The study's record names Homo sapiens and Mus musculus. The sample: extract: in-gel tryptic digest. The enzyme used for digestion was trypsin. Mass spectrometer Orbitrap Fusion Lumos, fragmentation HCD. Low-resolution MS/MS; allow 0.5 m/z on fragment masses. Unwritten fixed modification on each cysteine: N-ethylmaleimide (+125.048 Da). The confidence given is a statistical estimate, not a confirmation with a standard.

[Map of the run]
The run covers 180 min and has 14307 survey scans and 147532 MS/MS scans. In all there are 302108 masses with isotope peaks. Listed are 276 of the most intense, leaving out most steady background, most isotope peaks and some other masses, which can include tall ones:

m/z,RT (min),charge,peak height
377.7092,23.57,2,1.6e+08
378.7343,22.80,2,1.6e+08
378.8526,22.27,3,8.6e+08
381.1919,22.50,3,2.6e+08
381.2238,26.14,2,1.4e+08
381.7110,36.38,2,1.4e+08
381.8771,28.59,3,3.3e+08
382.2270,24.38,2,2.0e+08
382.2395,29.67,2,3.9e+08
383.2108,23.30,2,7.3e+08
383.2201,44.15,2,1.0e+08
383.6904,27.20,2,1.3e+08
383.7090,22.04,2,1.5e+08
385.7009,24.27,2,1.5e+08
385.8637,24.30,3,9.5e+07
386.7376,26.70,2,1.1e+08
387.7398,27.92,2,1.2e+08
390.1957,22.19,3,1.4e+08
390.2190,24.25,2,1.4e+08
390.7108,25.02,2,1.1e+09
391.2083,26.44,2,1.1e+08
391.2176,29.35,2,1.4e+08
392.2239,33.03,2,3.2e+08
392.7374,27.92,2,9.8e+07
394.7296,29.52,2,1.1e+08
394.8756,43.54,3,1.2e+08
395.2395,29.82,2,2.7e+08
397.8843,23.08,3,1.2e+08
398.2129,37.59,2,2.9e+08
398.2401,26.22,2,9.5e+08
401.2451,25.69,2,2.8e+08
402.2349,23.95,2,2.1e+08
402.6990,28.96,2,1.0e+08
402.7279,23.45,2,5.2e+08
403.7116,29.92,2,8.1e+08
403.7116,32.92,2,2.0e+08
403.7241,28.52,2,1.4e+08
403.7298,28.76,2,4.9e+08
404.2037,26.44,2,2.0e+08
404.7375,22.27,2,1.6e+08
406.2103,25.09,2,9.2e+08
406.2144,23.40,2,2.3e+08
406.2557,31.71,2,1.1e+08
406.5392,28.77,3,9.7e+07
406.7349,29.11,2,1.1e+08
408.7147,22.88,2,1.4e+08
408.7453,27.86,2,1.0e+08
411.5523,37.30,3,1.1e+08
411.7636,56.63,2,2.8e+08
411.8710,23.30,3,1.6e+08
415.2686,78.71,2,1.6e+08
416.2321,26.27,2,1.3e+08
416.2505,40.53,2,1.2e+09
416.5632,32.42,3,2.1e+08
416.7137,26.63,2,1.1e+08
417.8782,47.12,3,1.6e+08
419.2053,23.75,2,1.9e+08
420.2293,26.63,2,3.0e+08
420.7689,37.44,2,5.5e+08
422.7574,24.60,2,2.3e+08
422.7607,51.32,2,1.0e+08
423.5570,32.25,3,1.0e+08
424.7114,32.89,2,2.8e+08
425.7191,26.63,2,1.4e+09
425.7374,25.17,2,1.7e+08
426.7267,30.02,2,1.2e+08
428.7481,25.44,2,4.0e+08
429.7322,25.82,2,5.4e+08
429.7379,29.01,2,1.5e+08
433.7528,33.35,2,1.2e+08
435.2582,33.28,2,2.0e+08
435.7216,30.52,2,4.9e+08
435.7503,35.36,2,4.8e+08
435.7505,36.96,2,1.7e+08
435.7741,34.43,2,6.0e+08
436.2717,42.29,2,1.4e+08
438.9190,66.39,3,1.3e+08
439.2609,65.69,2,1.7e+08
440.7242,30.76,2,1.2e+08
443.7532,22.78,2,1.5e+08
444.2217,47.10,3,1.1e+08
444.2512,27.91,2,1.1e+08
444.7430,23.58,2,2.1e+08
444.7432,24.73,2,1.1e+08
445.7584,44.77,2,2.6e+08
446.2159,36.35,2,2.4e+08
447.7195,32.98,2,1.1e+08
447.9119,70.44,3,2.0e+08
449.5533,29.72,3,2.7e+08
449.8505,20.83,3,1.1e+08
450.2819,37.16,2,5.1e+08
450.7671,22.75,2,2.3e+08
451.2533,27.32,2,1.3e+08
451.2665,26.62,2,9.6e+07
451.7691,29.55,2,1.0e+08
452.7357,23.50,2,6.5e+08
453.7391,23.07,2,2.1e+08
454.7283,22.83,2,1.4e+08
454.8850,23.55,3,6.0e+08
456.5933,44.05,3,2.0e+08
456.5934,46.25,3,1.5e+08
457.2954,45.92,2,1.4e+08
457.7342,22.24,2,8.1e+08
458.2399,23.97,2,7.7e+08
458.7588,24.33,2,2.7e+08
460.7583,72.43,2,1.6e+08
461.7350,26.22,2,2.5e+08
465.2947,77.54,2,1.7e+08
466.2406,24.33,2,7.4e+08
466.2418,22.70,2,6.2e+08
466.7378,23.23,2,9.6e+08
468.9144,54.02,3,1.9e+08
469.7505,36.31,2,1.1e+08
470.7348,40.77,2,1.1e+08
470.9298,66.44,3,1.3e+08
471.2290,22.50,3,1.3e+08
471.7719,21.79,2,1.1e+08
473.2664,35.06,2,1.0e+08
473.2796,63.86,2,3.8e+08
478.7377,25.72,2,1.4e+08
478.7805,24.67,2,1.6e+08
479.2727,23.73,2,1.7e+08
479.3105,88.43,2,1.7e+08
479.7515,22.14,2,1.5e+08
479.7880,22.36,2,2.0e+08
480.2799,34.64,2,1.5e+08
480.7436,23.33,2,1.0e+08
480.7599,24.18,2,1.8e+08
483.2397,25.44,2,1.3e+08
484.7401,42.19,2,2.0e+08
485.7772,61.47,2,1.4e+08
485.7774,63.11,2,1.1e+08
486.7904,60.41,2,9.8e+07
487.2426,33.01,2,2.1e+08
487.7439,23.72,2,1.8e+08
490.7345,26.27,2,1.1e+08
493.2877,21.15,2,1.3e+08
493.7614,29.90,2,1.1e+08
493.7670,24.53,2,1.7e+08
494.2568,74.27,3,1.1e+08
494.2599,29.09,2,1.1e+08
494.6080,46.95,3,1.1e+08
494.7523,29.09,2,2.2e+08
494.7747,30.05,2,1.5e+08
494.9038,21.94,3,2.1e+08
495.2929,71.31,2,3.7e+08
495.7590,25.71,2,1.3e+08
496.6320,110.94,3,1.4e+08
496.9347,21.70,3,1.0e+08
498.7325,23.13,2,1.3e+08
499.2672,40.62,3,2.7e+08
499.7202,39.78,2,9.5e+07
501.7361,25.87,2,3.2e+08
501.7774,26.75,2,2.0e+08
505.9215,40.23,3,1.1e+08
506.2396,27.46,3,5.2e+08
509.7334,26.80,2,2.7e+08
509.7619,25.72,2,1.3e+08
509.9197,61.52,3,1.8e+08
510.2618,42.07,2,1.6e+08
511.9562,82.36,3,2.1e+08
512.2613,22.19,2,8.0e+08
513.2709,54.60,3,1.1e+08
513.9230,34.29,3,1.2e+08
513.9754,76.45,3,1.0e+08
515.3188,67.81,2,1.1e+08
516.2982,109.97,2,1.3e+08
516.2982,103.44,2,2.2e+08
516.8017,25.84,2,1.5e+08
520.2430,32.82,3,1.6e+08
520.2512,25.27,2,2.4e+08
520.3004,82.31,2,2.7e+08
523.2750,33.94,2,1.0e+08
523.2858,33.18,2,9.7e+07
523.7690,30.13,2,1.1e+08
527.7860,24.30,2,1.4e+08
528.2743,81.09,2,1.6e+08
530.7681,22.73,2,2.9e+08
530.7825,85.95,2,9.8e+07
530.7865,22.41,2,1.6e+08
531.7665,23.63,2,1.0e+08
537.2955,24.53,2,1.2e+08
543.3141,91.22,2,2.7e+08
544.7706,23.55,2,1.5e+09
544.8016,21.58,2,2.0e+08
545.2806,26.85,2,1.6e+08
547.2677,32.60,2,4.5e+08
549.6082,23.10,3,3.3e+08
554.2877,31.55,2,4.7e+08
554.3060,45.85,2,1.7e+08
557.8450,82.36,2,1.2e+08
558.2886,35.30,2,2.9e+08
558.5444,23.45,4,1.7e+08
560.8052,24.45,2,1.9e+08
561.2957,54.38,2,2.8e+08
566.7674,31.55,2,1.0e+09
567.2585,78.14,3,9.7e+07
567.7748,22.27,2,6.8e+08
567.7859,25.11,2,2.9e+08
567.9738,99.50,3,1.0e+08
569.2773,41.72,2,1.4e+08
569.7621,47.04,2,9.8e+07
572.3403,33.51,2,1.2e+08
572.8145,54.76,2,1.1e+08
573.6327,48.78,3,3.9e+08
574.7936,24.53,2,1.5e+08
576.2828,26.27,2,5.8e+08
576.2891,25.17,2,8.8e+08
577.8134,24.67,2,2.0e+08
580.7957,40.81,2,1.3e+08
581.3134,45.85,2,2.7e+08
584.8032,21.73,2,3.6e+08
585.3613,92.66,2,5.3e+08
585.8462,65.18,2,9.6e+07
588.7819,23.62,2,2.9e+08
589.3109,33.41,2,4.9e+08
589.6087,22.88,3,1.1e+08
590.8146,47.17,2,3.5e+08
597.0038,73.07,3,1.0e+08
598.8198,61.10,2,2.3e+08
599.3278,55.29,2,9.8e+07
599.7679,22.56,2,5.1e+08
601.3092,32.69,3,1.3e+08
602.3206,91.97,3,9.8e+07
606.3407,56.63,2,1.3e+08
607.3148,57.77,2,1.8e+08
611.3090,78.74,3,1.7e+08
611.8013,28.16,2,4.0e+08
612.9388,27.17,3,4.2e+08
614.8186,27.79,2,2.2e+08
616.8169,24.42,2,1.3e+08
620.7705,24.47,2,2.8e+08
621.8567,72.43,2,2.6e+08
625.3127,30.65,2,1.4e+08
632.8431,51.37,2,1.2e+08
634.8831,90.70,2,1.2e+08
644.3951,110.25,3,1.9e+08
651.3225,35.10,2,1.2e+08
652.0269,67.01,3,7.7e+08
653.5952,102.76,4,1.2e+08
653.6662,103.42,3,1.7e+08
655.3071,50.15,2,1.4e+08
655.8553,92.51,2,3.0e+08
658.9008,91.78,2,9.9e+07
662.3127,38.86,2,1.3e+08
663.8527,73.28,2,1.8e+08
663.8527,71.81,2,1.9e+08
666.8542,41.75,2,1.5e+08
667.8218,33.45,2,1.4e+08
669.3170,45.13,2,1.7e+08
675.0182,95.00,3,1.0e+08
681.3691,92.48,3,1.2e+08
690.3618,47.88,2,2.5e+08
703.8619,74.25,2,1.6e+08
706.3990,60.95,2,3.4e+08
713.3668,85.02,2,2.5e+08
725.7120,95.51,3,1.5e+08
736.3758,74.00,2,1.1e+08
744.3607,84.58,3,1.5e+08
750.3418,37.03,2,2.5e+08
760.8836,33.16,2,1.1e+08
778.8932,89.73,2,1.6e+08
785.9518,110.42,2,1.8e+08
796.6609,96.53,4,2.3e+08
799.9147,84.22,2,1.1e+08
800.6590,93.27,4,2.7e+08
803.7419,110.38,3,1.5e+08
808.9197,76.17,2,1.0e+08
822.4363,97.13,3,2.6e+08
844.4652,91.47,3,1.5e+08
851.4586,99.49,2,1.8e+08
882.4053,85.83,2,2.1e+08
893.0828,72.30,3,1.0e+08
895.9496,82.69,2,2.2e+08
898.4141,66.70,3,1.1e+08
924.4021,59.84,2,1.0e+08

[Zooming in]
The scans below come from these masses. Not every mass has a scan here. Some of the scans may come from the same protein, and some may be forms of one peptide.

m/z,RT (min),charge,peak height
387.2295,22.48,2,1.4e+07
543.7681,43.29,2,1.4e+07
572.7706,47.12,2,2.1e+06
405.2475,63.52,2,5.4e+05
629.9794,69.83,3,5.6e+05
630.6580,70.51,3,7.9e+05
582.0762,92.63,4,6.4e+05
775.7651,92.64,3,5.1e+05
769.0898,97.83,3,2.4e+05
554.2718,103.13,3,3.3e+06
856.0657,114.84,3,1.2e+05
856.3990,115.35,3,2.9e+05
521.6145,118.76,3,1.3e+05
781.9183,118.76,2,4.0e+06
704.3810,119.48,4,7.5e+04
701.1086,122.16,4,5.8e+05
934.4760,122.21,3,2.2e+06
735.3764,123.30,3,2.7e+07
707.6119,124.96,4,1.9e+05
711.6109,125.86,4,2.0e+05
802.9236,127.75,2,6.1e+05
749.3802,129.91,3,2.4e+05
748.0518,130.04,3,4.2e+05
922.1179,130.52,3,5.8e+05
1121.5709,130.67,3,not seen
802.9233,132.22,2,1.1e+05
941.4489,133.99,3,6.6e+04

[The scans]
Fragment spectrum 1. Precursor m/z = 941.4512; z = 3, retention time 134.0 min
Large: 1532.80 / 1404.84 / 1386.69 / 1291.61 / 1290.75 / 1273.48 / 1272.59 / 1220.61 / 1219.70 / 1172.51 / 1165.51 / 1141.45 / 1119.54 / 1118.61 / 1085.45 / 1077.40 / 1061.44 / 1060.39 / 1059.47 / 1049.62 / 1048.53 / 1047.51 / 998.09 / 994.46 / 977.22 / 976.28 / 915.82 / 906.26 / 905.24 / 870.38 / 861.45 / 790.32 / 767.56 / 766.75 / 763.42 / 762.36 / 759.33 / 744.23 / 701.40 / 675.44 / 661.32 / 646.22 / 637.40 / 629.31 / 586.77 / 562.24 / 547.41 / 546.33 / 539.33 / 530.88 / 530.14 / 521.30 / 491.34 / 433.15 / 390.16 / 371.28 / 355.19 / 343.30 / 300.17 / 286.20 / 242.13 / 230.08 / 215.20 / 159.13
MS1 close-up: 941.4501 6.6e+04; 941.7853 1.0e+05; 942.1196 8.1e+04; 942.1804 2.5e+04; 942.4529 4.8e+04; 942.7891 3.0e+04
Ranked matches:
1. [Acetyl]-M[Oxidation]QDLDEDATLTQLATAWVSLATGGEK, favoured
From: Coatomer subunit epsilon (COPE, O14579, Homo sapiens), if the peptide is right
Matched peaks: y10 = 1047.51 | y8 = 762.36 | b9-H2O = 1059.47 | y9 = 861.45 | y10 M+1 = 1048.53 | y13 = 1290.75 | y11 = 1118.61 | y12 = 1219.70 | y8 M+1 = 763.42 | b3 = 433.15 | y6 = 562.24 | y7 = 675.44 | b8 = 976.28 | y13 2+ = 646.22 | y5 = 491.34 | b6 = 790.32 | y12 M+1 = 1220.61 | y15 2+ or b13 2+ = 766.75 | b4 = 546.33 | b7 = 905.24 | b8 M+1 = 977.22 | y4 = 390.16 | b10-H2O = 1172.51 | b9 = 1077.40 | b2-H2O = 300.17 | Imm-W = 159.13 | b5 = 661.32 | y11 M+1 = 1119.54 | b7 M+1 = 906.26 | b13 = 1532.80

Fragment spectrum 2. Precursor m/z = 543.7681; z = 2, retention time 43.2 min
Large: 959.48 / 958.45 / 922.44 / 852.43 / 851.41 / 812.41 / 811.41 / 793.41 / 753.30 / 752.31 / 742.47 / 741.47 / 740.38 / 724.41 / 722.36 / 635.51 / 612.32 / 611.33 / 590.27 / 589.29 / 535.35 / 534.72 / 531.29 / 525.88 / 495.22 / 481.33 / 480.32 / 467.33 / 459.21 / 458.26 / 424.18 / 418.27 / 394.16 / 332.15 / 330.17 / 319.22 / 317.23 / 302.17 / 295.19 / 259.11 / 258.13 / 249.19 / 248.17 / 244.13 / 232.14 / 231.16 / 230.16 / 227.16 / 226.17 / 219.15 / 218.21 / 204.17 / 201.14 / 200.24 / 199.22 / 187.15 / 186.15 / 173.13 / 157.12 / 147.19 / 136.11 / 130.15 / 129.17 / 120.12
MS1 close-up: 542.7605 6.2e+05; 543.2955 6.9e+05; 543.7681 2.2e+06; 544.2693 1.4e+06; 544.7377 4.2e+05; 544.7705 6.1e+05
Ranked matches:
1. QFAEMYVAK, secure
From: Elongation factor 2 (EEF2, P13639, Homo sapiens)
Matched peaks: y2 = 218.21 | parent-H2O 2+ = 534.72 | y7 = 811.41 | y5 = 611.33 | y1 = 147.19 | b6-H2O = 752.31 | y6 = 740.38 | y4 = 480.32 | y1-H2O = 129.17 | a2 = 248.17 | y7 M+1 = 812.41 | Imm-F = 120.12 | y3 = 317.23 | b4-NH3 = 459.21 | b5-H2O = 589.29 | b7-H2O = 851.41 | Imm-Y = 136.11 | b3-NH3 = 330.17 | b2-H2O = 258.13 | y5 M+1 = 612.32 | y6-H2O = 722.36 | b4-H2O = 458.26 | y8 = 958.45 | y4 M+1 = 481.33 | y7-H2O = 793.41 | a3 = 319.22 | y8 M+1 = 959.48 | b8-H2O = 922.44

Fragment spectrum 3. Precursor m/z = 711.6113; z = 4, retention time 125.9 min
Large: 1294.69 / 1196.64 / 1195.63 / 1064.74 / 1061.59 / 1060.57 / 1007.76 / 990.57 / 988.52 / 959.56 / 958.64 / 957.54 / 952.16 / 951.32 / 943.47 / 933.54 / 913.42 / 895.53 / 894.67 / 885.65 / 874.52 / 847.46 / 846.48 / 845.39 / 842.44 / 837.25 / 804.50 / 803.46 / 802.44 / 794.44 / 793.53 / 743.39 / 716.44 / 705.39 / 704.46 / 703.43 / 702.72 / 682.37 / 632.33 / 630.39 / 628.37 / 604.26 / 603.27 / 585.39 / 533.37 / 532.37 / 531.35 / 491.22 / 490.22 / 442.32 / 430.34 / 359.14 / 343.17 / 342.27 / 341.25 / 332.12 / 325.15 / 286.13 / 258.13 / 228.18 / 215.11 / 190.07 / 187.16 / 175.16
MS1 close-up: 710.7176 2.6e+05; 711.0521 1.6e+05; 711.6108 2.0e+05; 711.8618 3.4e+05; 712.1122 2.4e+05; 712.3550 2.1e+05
Ranked matches:
1. [Acetyl]-DGAGFLINLIDSPGHVDFSSEVTAALR, favoured
From: Elongation factor 2 (EEF2, P13639, Homo sapiens), if the peptide is right
Matched peaks: y5 = 531.35 | y17 2+ = 894.67 | b4 = 343.17 | y18 2+ = 951.32 | b5 = 490.22 | y15 2+ = 793.53 | y16 2+ = 837.25 | b6 = 603.27 | y6 = 630.39 | b2 = 215.11 | y19 2+ = 1007.76 | y8 = 846.48 | b3 = 286.13 | y4 = 430.34 | y20 2+ = 1064.74 | y13 2+ or b7 = 716.44 | y11 = 1195.63 | y3 = 359.14 | y5 M+1 = 532.37 | a2 = 187.16 | b5 M+1 = 491.22 | y9 = 933.54 | y3-H2O = 341.25 | b9 = 943.47 | y12 = 1294.69 | y1 = 175.16 | y11 M+1 = 1196.64 | b6-H2O = 585.39 | b4-H2O = 325.15 | a3 = 258.13

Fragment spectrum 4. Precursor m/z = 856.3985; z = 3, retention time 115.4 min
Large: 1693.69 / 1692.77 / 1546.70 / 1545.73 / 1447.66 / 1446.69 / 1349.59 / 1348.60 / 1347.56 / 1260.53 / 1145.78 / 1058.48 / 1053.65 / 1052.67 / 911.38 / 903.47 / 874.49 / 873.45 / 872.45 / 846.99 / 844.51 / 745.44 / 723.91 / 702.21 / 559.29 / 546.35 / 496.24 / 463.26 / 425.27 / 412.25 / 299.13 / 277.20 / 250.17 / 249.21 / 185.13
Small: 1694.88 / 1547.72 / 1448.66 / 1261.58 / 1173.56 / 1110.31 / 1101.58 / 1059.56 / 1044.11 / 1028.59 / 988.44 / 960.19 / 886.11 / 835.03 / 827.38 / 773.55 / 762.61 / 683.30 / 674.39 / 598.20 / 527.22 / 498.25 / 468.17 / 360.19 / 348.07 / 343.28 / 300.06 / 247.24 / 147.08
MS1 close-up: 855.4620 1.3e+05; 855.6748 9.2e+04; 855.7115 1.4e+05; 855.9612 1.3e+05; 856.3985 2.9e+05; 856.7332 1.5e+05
Ranked matches:
1. YLADPSNLFVVSSDFCHWGQR via the M+1 peak, secure
From: Protein MEMO1 (MEMO1, Q9Y316, Homo sapiens)
Matched peaks: a2 = 249.21 | b2 = 277.20 | y17 2+ = 1052.67 | y11 = 1446.69 | y10 = 1347.56 | y10 M+1 = 1348.60 | b8 = 874.49 | y11 M+1 = 1447.66 | y13 2+ = 846.99 | y7 = 1058.48 | y4 = 546.35 | y12 = 1545.73 | y9 = 1260.53 | y13 = 1692.77 | y13 M+1 = 1693.69 | b4 = 463.26 | y11 2+ = 723.91 | y17 3+ = 702.21 | y19 2+ = 1145.78 | y6 = 911.38 | y14 2+ = 903.47 | y8 = 1173.56 | y7 M+1 = 1059.56 | y5 = 683.30 | y12 2+ = 773.55 | y3-NH3 = 343.28 | y3 = 360.19 | y10 2+ = 674.39 | y9 M+1 = 1261.58 | y18 2+ = 1110.31

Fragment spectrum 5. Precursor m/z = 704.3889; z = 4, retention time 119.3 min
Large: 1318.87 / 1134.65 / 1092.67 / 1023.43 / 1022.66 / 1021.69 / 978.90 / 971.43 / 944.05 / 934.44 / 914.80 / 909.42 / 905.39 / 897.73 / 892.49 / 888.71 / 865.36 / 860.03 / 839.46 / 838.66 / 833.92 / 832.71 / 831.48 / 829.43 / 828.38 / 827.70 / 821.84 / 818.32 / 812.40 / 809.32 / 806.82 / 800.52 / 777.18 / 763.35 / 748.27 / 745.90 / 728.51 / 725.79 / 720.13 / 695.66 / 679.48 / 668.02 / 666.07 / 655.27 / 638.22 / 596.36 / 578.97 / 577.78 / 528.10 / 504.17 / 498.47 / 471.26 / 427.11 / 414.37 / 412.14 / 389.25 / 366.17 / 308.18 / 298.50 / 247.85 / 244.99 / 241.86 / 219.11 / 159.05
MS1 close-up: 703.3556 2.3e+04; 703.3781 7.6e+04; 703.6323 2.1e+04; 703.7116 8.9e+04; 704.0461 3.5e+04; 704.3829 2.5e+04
Ranked matches: no peptide assigned

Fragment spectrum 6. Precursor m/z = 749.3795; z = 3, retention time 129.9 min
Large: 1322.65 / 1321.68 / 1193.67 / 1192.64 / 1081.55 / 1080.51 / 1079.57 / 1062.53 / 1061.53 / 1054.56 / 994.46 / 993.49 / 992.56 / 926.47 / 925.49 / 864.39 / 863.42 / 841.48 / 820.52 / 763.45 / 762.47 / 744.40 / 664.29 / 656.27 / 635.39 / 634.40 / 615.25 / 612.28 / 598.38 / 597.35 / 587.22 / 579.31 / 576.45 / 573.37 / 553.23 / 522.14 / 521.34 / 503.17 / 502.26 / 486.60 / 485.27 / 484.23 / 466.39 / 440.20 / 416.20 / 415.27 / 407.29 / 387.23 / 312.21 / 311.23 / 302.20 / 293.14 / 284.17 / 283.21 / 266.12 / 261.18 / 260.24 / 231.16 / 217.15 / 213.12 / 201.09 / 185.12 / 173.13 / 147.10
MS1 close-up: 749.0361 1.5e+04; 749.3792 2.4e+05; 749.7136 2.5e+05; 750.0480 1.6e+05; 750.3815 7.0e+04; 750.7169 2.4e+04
Ranked matches:
1. [Acetyl]-STAISLFYELSENDLNFIK, probable
From: Elongation factor 2 (EEF2, P13639, Homo sapiens)
Matched peaks: y9 = 1079.57 | y9 M+1 = 1080.51 | y7 or b15 2+ = 863.42 | b5-H2O = 484.23 | b7 = 762.47 | b3 = 302.20 | y5 = 634.40 | b3-H2O = 284.17 | y1 = 147.10 | y8 = 992.56 | y10 = 1192.64 | b4 = 415.27 | b2-H2O = 213.12 | y10 M+1 = 1193.67 | b6 = 615.25 | y11 = 1321.68 | b7 M+1 = 763.45 | y4 = 521.34 | b8 = 925.49 | y2 = 260.24 | b2 = 231.16 | a4 = 387.23 | y8 M+1 = 993.49 | b5 = 502.26 | y3 = 407.29 | y9-NH3 = 1062.53 | y9-H2O = 1061.53 | b5-H2O M+1 = 485.27 | b9 = 1054.56 | b7-H2O = 744.40 | y5 M+1 = 635.39 | b8 M+1 = 926.47 | y11 M+1 = 1322.65 | b4 M+1 = 416.20

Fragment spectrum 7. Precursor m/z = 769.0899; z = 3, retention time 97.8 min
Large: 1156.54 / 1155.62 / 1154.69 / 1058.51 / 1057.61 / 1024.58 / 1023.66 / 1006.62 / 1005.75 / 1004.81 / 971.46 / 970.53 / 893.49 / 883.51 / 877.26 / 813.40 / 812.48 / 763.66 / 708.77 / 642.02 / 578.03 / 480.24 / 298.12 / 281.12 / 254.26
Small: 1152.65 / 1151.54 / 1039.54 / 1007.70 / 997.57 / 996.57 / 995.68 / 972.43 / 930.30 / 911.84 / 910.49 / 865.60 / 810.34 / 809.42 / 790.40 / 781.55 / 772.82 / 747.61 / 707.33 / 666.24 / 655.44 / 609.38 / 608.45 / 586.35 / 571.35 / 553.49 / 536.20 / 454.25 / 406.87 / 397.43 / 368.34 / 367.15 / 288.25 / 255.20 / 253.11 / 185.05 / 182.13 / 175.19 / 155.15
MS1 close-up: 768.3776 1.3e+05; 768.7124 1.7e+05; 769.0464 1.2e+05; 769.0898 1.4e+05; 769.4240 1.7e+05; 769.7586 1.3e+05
Ranked matches: unidentified

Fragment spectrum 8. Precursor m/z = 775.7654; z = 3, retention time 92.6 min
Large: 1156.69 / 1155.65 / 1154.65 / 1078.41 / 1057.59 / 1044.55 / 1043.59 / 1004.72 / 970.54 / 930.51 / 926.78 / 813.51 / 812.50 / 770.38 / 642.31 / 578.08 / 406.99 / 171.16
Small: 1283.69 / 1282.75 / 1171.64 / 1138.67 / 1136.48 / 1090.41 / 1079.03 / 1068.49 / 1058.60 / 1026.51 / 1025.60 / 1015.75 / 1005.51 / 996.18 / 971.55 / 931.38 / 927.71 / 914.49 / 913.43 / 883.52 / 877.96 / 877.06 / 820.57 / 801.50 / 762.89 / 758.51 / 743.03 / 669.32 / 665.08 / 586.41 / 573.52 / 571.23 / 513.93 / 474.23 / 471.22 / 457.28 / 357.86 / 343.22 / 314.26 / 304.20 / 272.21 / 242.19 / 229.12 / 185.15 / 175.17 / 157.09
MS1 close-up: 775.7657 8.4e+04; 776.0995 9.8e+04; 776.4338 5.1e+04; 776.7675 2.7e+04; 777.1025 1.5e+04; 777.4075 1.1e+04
Ranked matches:
1. [Acetyl]-KFGVVLDEIKPSSAPELQAVR, probable
From: Coatomer subunit epsilon (COPE, O14579, Homo sapiens)
Matched peaks: y11 = 1154.65 | y11 M+1 = 1155.65 | y7 = 812.50 | y11 2+ = 578.08 | y19 2+ = 1004.72 | y20 2+ = 1078.41 | y17 2+ = 926.78 | b9 = 1043.59 | y10 = 1057.59 | b8 = 930.51 | y9 = 970.54 | y12 2+ = 642.31 | y7 2+ = 406.99 | b1 = 171.16 | y16 2+ = 877.06 | y5 = 586.41 | y15 2+ = 820.57 | b8 M+1 = 931.38 | y10 M+1 = 1058.60 | y9 M+1 = 971.55 | b8-NH3 = 913.43 | b4 = 474.23 | b7 = 801.50 | b10 = 1171.64 | b9-H2O = 1025.60 | y8 = 883.52 | y12 = 1282.75 | b8-NH3 M+1 = 914.49 | y1 = 175.17 | y14 2+ = 762.89 | b4-NH3 = 457.28 | y1-H2O = 157.09

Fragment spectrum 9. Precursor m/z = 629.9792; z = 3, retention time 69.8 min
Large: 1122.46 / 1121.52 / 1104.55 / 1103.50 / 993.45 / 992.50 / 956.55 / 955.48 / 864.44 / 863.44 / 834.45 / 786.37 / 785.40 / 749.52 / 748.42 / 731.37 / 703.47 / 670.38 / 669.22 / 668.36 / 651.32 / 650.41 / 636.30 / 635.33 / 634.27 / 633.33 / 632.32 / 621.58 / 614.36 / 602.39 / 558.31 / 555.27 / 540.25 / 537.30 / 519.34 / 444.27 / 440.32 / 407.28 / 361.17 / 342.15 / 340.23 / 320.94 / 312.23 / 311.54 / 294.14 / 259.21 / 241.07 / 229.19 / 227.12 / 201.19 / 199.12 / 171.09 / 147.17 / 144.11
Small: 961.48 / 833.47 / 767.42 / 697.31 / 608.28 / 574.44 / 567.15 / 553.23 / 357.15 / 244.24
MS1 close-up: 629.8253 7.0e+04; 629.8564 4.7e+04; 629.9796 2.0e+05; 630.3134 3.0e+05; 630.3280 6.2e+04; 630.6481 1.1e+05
Ranked matches:
1. [Acetyl]-EGKPTIVEEDDPELFK, probable
From: DnaJ homolog subfamily C member 8 (DNAJC8, O75937, Homo sapiens)
Matched peaks: y5 = 633.33 | b6 = 668.36 | y9 = 1121.52 | y7 = 863.44 | y8 = 992.50 | y5 M+1 = 634.27 | b6-H2O = 650.41 | y8 M+1 = 993.45 | y2 = 294.14 | y1 = 147.17 | y6 = 748.42 | y3 = 407.28 | y9 M+1 = 1122.46 | b5-H2O = 537.30 | a2 = 201.19 | y6-NH3 = 731.37 | y7 M+1 = 864.44 | b2 = 229.19 | b5 = 555.27 | a1 = 144.11 | b6 M+1 = 669.22 | y4-NH3 = 519.34 | b7 = 767.42 | b3 = 357.15

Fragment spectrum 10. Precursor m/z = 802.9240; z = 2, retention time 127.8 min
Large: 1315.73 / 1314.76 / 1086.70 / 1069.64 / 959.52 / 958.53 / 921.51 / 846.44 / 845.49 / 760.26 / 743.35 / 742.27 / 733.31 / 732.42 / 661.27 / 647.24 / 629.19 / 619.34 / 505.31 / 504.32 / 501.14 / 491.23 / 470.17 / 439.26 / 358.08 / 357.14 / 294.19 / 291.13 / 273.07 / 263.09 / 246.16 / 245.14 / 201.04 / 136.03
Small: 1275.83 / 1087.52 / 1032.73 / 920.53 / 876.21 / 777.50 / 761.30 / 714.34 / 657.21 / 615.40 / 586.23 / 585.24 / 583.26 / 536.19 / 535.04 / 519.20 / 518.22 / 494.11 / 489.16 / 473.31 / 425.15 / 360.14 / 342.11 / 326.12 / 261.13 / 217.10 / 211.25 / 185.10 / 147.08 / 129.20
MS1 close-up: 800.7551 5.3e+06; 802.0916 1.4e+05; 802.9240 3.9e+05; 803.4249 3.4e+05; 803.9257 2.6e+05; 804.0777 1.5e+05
Ranked matches:
1. [Acetyl]-TFCQLILDPIFK, uncertain
From: Elongation factor 2 (EEF2, P13639, Homo sapiens), if the peptide is right
Matched peaks: y4 = 504.32 | a2 = 263.09 | y7 = 845.49 | y6 = 732.42 | y8 = 958.53 | y10 = 1314.76 | y4 M+1 = 505.31 | b2 = 291.13 | y9 = 1086.70 | y5 = 619.34 | b2-H2O = 273.07 | y2 = 294.19 | y10 M+1 = 1315.73 | y9-NH3 = 1069.64 | b5 = 760.26 | b4 = 647.24 | b5-H2O = 742.27 | y6 M+1 = 733.31 | y7 M+1 = 846.44 | b3-H2O = 501.14 | y8 M+1 = 959.52 | a3 = 491.23 | b4-H2O = 629.19 | y9 M+1 = 1087.52 | b3 = 519.20 | y1-H2O = 129.20 | b5 M+1 = 761.30 | y1 = 147.08 | y6-H2O = 714.34

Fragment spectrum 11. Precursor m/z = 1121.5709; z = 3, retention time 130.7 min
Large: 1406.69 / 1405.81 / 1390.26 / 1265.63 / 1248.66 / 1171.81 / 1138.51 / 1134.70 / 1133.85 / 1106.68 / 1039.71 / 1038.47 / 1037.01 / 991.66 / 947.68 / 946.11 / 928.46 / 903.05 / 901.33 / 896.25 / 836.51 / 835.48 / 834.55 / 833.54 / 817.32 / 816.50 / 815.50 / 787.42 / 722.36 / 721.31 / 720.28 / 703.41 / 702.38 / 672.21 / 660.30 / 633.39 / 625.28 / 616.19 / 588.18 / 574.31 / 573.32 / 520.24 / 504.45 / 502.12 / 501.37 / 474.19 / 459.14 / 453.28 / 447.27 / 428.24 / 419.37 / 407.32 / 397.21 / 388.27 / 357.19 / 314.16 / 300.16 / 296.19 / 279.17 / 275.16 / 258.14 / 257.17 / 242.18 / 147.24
Ranked matches:
1. LYDQISLPFSTAFGADTEGSQWIIGYLLQK via the M+1 peak, probable
From: Exportin-4 (XPO4, Q9C0E2, Homo sapiens)
Matched peaks: y7 = 834.55 | y6 = 721.31 | y4 = 501.37 | y2 = 275.16 | y8 = 947.68 | b6 = 720.28 | b5 = 633.39 | b4 = 520.24 | y12 M+1 = 1406.69 | y12 = 1405.81 | y3 = 388.27 | b6-H2O = 702.38 | y2-H2O = 257.17 | b11 = 1265.63 | b7 = 833.54 | y1 = 147.24 | b11-NH3 = 1248.66

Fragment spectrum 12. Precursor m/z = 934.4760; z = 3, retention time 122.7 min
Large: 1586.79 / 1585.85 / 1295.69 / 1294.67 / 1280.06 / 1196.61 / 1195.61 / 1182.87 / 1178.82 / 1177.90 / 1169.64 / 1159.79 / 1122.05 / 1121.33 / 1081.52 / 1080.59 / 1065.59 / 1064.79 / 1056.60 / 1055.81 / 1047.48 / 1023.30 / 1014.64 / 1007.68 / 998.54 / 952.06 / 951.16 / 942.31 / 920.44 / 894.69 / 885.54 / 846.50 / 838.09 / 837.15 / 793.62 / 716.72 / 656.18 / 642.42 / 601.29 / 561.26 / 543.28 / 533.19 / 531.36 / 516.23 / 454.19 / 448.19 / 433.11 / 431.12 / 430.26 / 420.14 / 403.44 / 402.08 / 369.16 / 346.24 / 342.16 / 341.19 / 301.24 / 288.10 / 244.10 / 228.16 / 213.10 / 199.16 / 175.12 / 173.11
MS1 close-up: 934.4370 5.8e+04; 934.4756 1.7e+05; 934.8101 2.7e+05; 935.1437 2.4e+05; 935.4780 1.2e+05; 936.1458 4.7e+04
Ranked matches:
1. DGAGFLINLIDSPGHVDFSSEVTAALR, secure
From: Elongation factor 2 (EEF2, P13639, Homo sapiens)
Matched peaks: y20 2+ = 1064.79 | y21 2+ = 1121.33 | y15 2+ = 793.62 | y22 2+ = 1177.90 | y17 2+ = 894.69 | y11 = 1195.61 | y16 2+ = 837.15 | y18 2+ = 951.16 | y19 2+ = 1007.68 | y11 M+1 = 1196.61 | y15 = 1585.85 | y10 = 1080.59 | y3-H2O = 341.19 | y15 M+1 = 1586.79 | y12 = 1294.67 | b5 = 448.19 | b4 = 301.24 | b6 = 561.26 | b6-H2O = 543.28 | y17-H2O 2+ = 885.54 | y24 2+ = 1280.06 | y4 = 430.26 | b2 = 173.11 | y13 2+ = 716.72 | b3 = 244.10 | y5 = 531.36 | y19-H2O 2+ = 998.54 | y8 = 846.50 | b10 = 1014.64 | y10 M+1 = 1081.52 | y1 = 175.12 | y2 = 288.10

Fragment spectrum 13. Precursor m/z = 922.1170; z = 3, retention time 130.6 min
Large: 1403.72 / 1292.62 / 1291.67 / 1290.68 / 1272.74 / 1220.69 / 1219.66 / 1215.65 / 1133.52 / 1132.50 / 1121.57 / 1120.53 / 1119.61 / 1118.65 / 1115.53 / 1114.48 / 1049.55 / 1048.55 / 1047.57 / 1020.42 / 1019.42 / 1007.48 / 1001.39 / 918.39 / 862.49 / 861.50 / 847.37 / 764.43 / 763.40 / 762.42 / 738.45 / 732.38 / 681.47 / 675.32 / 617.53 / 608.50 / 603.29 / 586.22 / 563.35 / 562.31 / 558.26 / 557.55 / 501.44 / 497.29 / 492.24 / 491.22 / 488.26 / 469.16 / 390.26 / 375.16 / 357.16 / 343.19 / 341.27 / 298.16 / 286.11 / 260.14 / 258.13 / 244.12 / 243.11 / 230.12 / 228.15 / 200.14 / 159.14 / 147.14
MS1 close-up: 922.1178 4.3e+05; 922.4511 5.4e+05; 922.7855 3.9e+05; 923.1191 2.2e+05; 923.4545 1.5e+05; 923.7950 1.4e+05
Ranked matches:
1. MQDLDEDATLTQLATAWVSLATGGEK, secure
From: Coatomer subunit epsilon (COPE, O14579, Homo sapiens)
Matched peaks: y8 = 762.42 | y10 = 1047.57 | y9 = 861.50 | y12 = 1219.66 | y10 M+1 = 1048.55 | y5 = 491.22 | y13 = 1290.68 | y12 M+1 = 1220.69 | y8 M+1 = 763.40 | Imm-W = 159.14 | y6 = 562.31 | y11 = 1118.65 | b11 2+ = 617.53 | y13 M+1 = 1291.67 | b9-H2O = 1001.39 | y7 = 675.32 | y4 = 390.26 | y9 M+1 = 862.49 | b3 = 375.16 | b9 = 1019.42 | b8 = 918.39 | b2 = 260.14 | y6 M+1 = 563.35 | b9 M+1 = 1020.42 | y14 = 1403.72 | b7 = 847.37 | b6 = 732.38 | b10 = 1132.50 | y5 M+1 = 492.24 | y2-H2O = 258.13 | b10-NH3 = 1115.53 | b5 = 603.29 | b10-H2O = 1114.48 | y1 = 147.14 | b4 = 488.26 | b12 2+ = 681.47 | b5-NH3 = 586.22 | b2-NH3 = 243.11 | b3-H2O = 357.16

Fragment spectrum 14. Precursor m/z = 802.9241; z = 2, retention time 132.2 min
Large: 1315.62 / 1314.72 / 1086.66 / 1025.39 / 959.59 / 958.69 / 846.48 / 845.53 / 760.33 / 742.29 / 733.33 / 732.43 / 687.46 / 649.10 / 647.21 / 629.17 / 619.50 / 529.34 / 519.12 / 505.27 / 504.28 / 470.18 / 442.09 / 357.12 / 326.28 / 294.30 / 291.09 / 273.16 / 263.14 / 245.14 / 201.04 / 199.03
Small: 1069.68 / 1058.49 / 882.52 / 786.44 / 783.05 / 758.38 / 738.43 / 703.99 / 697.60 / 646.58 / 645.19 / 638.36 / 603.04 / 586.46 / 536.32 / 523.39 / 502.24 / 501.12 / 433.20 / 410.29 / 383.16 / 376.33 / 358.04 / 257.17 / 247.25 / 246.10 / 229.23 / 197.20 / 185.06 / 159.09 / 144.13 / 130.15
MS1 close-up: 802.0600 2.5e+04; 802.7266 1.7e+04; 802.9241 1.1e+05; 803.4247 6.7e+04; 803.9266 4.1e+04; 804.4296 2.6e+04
Ranked matches:
1. [Acetyl]-TFCQLILDPIFK, favoured
From: Elongation factor 2 (EEF2, P13639, Homo sapiens), if the peptide is right
Matched peaks: y4 = 504.28 | a2 = 263.14 | y7 = 845.53 | y6 = 732.43 | y8 = 958.69 | b5 = 760.33 | y7 M+1 = 846.48 | b2 = 291.09 | y10 = 1314.72 | y2 = 294.30 | b2-H2O = 273.16 | y9 = 1086.66 | y10 M+1 = 1315.62 | y4 M+1 = 505.27 | y8 M+1 = 959.59 | b4 = 647.21 | b4-H2O = 629.17 | b3 = 519.12 | y6 M+1 = 733.33 | b5-H2O = 742.29 | y1-NH3 = 130.15 | b3-H2O = 501.12 | b1 = 144.13 | y9-NH3 = 1069.68

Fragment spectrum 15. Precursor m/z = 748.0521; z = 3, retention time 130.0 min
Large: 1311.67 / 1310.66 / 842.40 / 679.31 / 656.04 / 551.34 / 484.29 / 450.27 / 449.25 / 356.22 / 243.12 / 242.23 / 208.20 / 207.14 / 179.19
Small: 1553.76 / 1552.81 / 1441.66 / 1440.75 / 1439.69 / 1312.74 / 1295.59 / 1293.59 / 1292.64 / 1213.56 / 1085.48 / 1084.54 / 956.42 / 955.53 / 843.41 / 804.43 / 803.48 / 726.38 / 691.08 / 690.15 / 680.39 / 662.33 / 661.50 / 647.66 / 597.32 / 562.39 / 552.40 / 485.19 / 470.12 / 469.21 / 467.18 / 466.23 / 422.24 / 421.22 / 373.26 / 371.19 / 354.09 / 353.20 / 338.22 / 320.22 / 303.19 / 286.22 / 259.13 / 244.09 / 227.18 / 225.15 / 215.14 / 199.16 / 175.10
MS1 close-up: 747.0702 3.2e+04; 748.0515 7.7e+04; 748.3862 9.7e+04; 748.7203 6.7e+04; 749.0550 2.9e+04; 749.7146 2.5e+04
Ranked matches: no reliable match

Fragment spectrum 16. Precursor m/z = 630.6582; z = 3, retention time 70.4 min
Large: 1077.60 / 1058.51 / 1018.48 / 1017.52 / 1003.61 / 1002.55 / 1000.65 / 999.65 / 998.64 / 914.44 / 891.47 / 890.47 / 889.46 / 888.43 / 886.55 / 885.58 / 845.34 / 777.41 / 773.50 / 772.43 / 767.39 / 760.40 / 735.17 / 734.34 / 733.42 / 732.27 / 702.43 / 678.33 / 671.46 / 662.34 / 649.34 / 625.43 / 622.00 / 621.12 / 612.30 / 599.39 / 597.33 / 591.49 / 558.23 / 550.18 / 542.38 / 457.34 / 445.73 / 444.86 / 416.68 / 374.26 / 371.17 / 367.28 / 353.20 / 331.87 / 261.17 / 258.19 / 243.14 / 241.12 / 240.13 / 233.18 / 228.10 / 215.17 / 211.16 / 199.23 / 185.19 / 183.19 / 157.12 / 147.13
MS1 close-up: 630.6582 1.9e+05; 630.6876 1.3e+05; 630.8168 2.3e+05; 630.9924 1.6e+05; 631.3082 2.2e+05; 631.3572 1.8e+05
Ranked matches:
1. GSPDQYLAGLLSLAENNK, probable
From: Deoxyribonuclease TATDN1 (Tatdn1, Q6P8M1, Mus musculus)
Matched peaks: y8 = 888.43 | y8 2+ = 444.86 | y2 = 261.17 | y12 2+ = 622.00 | y10 = 1058.51 | y1 = 147.13 | y14 2+ = 767.39 | y2-H2O or b5 2+ = 243.14 | b13-H2O 2+ = 649.34 | b10 = 1002.55 | y5-NH3 or b11 2+ = 558.23

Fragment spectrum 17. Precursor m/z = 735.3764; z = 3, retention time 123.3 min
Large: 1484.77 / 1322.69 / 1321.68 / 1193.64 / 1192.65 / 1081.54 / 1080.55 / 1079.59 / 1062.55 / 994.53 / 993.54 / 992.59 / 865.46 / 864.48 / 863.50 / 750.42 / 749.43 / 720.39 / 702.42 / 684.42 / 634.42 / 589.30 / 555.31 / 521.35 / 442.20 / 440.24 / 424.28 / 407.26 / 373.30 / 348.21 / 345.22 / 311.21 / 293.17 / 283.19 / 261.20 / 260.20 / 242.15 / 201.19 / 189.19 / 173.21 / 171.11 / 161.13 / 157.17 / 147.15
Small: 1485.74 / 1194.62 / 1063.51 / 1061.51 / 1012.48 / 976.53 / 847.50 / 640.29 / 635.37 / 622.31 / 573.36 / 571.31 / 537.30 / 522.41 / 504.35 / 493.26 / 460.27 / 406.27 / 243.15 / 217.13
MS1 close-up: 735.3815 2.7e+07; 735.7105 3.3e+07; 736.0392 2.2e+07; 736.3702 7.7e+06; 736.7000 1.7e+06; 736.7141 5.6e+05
Compared with scan 6, this peptide measures about 42.01 Da lighter. The peaks in common include scan 6's y1, y3, y4, y5, y8, y9, y10 and y11. Shifted by that mass: scan 6's b2 to 189.19, b4 to 373.30, b5 to 460.27, b6 to 573.36, b7 to 720.39.
Ranked matches:
1. STAISLFYELSENDLNFIK, secure
From: Elongation factor 2 (EEF2, P13639, Homo sapiens)
Matched peaks: y9 = 1079.59 | y9 M+1 = 1080.55 | b3-H2O or y2-H2O = 242.15 | y7 = 863.50 | y2 or b3 = 260.20 | y8 = 992.59 | b2-H2O = 171.11 | y10 = 1192.65 | y7 M+1 = 864.48 | b2 = 189.19 | y4 = 521.35 | y1 = 147.15 | y10 M+1 = 1193.64 | y5 = 634.42 | y3 = 407.26 | y8 M+1 = 993.54 | y11 = 1321.68 | y6 = 749.43 | a2 = 161.13 | b5-H2O or b8 2+ = 442.20 | y9-NH3 = 1062.55 | b7 = 720.39 | b4 = 373.30 | y11 M+1 = 1322.69 | b6-H2O = 555.31 | b7-H2O = 702.42 | y12 = 1484.77 | a4 = 345.22 | y6 M+1 = 750.42 | y5 M+1 = 635.37 | y12 M+1 = 1485.74 | y4-NH3 = 504.35 | y4 M+1 = 522.41 | b9 = 1012.48 | b5 = 460.27 | y9-H2O = 1061.51 | y9-NH3 M+1 = 1063.51 | b6 = 573.36

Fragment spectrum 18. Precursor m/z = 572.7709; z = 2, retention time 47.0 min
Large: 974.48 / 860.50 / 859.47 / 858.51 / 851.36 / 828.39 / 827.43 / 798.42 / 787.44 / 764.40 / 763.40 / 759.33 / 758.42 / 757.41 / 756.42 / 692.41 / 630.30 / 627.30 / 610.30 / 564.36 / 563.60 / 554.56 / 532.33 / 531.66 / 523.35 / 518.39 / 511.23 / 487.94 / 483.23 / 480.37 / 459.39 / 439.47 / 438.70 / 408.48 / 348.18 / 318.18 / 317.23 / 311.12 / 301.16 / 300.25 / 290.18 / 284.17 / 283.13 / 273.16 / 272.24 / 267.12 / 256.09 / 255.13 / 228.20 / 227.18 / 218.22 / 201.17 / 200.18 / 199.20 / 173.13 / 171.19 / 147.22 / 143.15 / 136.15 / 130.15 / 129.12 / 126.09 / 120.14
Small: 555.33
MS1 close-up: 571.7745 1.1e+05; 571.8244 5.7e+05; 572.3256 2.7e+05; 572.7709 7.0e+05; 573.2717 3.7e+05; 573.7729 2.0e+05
Compared with scan 2, the neutral mass is about 58.01 Da heavier. Recurring here: scan 2's y1, y2, y3 and y4.
Ranked matches:
1. [Acetyl]-QFAEM[Oxidation]YVAK, probable
From: Elongation factor 2 (EEF2, P13639, Homo sapiens)
Matched peaks: y7 = 827.43 | y8 2+ = 487.94 | Imm-F = 120.14 | y2 = 218.22 | parent-H2O 2+ = 563.60 | y6 = 756.42 | b2-NH3 = 301.16 | y1 = 147.22 | a1 = 143.15 | y1-H2O = 129.12 | a2 = 290.18 | Imm-Y = 136.15 | y2-NH3 = 201.17 | y4 = 480.37 | y5 = 627.30 | y3 = 317.23 | y8 = 974.48 | b2 = 318.18 | y3-NH3 or b2-H2O = 300.25 | b1 = 171.19 | b4 = 518.39

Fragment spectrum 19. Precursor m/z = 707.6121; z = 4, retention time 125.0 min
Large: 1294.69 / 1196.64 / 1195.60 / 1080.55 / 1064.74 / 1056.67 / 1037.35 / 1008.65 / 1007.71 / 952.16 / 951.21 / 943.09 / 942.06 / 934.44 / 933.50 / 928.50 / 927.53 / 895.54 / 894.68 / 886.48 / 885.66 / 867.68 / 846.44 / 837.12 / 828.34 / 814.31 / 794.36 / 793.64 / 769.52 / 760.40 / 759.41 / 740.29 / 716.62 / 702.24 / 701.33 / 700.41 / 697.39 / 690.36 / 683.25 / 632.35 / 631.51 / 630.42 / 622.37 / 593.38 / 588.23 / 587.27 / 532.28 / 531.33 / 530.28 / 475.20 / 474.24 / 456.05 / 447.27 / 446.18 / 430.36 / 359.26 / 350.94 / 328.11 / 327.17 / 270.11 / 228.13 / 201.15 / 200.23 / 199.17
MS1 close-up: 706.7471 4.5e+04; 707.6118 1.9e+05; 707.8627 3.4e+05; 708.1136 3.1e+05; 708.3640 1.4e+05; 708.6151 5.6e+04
Compared with scan 12, the neutral mass is about 26.01 Da heavier. Shared peaks include that scan's y12, y13 2+, y15 2+, y16 2+, y17 2+, y18 2+, y19 2+ and y20 2+. Shifted by that mass: that scan's b2 to 199.17, b3 to 270.11, b4 to 327.17, b5 to 474.24, b6 to 587.27.
Ranked matches:
1. [Delta:H(2)C(2)]-DGAGFLINLIDSPGHVDFSSEVTAALR, probable
From: Elongation factor 2 (EEF2, P13639, Homo sapiens)
Matched peaks: b5 = 474.24 | b4 = 327.17 | y5 = 531.33 | y18 2+ = 951.21 | y17 2+ = 894.68 | y15 2+ = 793.64 | b6 = 587.27 | b2 = 199.17 | y20 2+ = 1064.74 | y16 2+ = 837.12 | y11 = 1195.60 | y6 = 630.42 | y4 = 430.36 | a5 = 446.18 | y11 M+1 = 1196.64 | b3 = 270.11 | b7 = 700.41 | y19 2+ = 1007.71 | b5 M+1 = 475.20 | y3 = 359.26 | y9 = 933.50 | b9 = 927.53 | b6 M+1 = 588.23 | y10 = 1080.55 | y13 2+ = 716.62 | y7 = 759.41 | y5 M+1 = 532.28 | y18-H2O 2+ = 942.06 | y6 M+1 = 631.51 | y12 = 1294.69 | b8 = 814.31 | b7 M+1 = 701.33 | y8 = 846.44 | y9 M+1 = 934.44

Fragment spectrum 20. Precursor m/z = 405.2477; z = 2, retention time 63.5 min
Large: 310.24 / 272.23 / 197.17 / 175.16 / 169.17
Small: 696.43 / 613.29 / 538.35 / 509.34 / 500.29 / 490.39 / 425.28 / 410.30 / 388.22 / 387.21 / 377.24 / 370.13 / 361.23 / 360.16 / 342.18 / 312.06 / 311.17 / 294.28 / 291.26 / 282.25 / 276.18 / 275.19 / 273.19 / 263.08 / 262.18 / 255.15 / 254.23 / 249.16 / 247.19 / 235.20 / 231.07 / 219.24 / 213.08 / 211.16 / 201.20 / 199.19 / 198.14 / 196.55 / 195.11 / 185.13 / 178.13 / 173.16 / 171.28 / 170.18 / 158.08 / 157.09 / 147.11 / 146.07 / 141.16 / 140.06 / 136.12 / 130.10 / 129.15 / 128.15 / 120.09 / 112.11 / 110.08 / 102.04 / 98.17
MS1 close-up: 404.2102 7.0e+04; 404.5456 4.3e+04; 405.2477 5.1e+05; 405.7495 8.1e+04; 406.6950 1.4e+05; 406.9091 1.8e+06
Ranked matches:
1. VPILPDR, uncertain
2. VPILDPR, outside chance
These differ by one swap of neighbours.
From: Transmembrane protein 132E (TMEM132E, Q6IEE7, Homo sapiens), if the peptide is right
Matched peaks (top candidate): y2-H2O = 272.23 | b2 = 197.17 | a2 = 169.17 | b3 = 310.24 | y1 = 175.16 | y4 = 500.29 | a3 = 282.25 | y3 = 387.21

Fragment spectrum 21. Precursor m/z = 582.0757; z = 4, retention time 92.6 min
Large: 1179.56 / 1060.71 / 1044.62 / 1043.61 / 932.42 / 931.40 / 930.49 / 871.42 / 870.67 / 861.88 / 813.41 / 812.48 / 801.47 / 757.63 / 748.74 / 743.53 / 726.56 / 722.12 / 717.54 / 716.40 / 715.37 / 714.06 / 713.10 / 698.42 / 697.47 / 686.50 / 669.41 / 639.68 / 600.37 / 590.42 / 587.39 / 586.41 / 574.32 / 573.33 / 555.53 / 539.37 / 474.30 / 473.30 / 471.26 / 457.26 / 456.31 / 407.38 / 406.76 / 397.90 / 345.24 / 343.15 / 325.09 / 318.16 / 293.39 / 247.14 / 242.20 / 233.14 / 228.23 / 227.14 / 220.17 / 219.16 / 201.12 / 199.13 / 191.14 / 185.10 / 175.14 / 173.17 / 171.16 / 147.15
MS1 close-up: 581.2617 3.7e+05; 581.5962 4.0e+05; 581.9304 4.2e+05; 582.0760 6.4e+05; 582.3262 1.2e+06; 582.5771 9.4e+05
The same neutral mass as scan 8, at another charge and at about the same time. The peaks in common include that scan's b1, b7, b8, b9, y1, y5, y7 and y7 2+.
Ranked matches:
1. [Acetyl]-KFGVVLDEIKPSSAPELQAVR, probable
From: Coatomer subunit epsilon (COPE, O14579, Homo sapiens)
Matched peaks: y4 = 473.30 | y5 = 586.41 | y7 2+ = 406.76 | b14 2+ = 757.63 | y3 = 345.24 | y6 = 715.37 | b16 2+ = 870.67 | y7 = 812.48 | b9 = 1043.61 | b5 = 573.33 | y5 M+1 = 587.39 | y6 M+1 = 716.40 | b9 M+1 = 1044.62 | b13-H2O 2+ or y20-H2O 3+ = 713.10 | b4-H2O or y4-NH3 = 456.31 | b8 = 930.49 | y1 = 175.14 | b1 = 171.16 | b2 = 318.16 | y7 M+1 = 813.41 | y3 2+ = 173.17 | b13 2+ = 722.12 | b7 = 801.47 | b6 = 686.50 | b6-NH3 or b12-H2O 2+ = 669.41 | b5 M+1 = 574.32

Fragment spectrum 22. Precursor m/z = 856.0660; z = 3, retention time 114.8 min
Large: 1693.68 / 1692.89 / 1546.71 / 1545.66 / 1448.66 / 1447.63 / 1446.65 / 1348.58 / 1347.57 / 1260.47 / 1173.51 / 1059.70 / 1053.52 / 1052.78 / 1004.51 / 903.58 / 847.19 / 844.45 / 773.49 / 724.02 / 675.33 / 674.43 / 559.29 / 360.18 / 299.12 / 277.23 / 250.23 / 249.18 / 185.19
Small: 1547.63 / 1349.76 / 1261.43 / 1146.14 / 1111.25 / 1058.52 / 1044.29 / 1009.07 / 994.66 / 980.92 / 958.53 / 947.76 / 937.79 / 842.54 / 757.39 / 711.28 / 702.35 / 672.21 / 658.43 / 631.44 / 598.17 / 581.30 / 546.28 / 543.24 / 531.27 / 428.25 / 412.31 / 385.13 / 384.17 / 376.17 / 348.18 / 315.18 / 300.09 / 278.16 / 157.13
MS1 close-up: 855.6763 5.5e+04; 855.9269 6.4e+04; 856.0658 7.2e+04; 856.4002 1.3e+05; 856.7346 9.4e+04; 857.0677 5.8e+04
Ranked matches:
1. YLADPSNLFVVSSDFCHWGQR, secure
From: Protein MEMO1 (MEMO1, Q9Y316, Homo sapiens)
Matched peaks: a2 = 249.18 | b2 = 277.23 | y11 M+1 = 1447.63 | y10 = 1347.57 | y11 = 1446.65 | y17 2+ = 1052.78 | y10 M+1 = 1348.58 | y12 = 1545.66 | y10 2+ = 674.43 | y3 = 360.18 | y9 = 1260.47 | y13 2+ = 847.19 | y11 2+ = 724.02 | y13 = 1692.89 | y8 = 1173.51 | y12 2+ = 773.49 | y14 2+ = 903.58 | y12 M+1 = 1546.71 | y7 = 1058.52 | b3 = 348.18 | y4 = 546.28 | y17 3+ = 702.35 | y9 M+1 = 1261.43 | y1-H2O = 157.13 | b5-NH3 = 543.24

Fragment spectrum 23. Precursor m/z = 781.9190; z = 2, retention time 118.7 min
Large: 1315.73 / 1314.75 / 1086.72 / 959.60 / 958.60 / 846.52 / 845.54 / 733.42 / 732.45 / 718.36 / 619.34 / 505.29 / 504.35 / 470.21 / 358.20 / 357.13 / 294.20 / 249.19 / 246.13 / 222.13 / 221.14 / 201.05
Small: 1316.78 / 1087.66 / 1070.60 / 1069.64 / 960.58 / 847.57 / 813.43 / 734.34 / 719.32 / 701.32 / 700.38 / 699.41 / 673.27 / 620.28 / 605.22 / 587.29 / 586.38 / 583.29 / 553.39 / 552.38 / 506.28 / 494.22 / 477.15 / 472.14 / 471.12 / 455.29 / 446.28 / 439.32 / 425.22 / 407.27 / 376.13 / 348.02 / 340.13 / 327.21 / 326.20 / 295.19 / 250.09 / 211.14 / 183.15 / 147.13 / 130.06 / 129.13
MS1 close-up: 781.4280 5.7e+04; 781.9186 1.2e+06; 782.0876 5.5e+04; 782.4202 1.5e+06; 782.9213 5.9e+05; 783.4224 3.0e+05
Ranked matches:
1. TFCQLILDPIFK, secure
From: Elongation factor 2 (EEF2, P13639, Homo sapiens)
Matched peaks: y4 = 504.35 | a2 = 221.14 | y7 = 845.54 | y6 = 732.45 | y8 = 958.60 | y2 = 294.20 | y4 M+1 = 505.29 | y7 M+1 = 846.52 | y10 = 1314.75 | y8 M+1 = 959.60 | b2 = 249.19 | y5 = 619.34 | y6 M+1 = 733.42 | y10 M+1 = 1315.73 | y9 = 1086.72 | b5 = 718.36 | y5 M+1 = 620.28 | y9-NH3 = 1069.64 | y1 = 147.13 | b3 = 477.15 | b4 = 605.22 | y9 M+1 = 1087.66 | y9-NH3 M+1 = 1070.60 | b5-NH3 = 701.32 | b6-H2O = 813.43 | b5 M+1 = 719.32 | b5-H2O = 700.38 | y3 = 407.27 | y1-H2O = 129.13

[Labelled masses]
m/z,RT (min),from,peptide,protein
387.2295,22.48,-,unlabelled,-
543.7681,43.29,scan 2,QFAEMYVAK,EEF2
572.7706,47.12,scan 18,[Acetyl]-QFAEM[Oxidation]YVAK,EEF2
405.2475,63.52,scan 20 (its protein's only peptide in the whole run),VPILPDR (uncertain),"TMEM132E, if the peptide is right (rests on one peptide)"
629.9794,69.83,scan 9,[Acetyl]-EGKPTIVEEDDPELFK,DNAJC8
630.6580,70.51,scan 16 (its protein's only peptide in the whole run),GSPDQYLAGLLSLAENNK,Tatdn1 (rests on one peptide)
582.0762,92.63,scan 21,[Acetyl]-KFGVVLDEIKPSSAPELQAVR,COPE
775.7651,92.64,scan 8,[Acetyl]-KFGVVLDEIKPSSAPELQAVR,COPE
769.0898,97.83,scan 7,unlabelled,-
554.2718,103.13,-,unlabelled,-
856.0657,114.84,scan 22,YLADPSNLFVVSSDFCHWGQR,MEMO1
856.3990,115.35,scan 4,YLADPSNLFVVSSDFCHWGQR via the M+1 peak,MEMO1
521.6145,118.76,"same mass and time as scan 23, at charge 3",TFCQLILDPIFK,EEF2
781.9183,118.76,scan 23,TFCQLILDPIFK,EEF2
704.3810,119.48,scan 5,unlabelled,-
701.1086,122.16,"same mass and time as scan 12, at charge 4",DGAGFLINLIDSPGHVDFSSEVTAALR,EEF2
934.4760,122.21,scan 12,DGAGFLINLIDSPGHVDFSSEVTAALR,EEF2
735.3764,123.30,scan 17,STAISLFYELSENDLNFIK,EEF2
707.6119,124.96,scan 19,[Delta:H(2)C(2)]-DGAGFLINLIDSPGHVDFSSEVTAALR,EEF2
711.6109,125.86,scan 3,[Acetyl]-DGAGFLINLIDSPGHVDFSSEVTAALR (uncertain),"EEF2, if the peptide is right"
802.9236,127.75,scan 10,[Acetyl]-TFCQLILDPIFK (uncertain),"EEF2, if the peptide is right"
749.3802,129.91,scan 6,[Acetyl]-STAISLFYELSENDLNFIK,EEF2
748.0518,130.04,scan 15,unlabelled,-
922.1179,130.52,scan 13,MQDLDEDATLTQLATAWVSLATGGEK,COPE
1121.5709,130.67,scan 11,LYDQISLPFSTAFGADTEGSQWIIGYLLQK via the M+1 peak,XPO4
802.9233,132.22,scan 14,[Acetyl]-TFCQLILDPIFK (uncertain),"EEF2, if the peptide is right"
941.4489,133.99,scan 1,[Acetyl]-M[Oxidation]QDLDEDATLTQLATAWVSLATGGEK (uncertain),"COPE, if the peptide is right"

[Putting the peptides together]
- Scans 2, 6, 12, 17, 18, 19 and 23: 4 peptides of Elongation factor 2 (EEF2, P13639, Homo sapiens). These scans cover residues 72-90, 94-120, 227-235 and 288-299 of its 858 residues. Scans 3, 10 and 14 may belong here too.
- Scans 8, 13 and 21: 2 peptides of Coatomer subunit epsilon (COPE, O14579, Homo sapiens). These scans cover residues 65-85 and 172-197 of its 308 residues. Scan 1 may belong here too.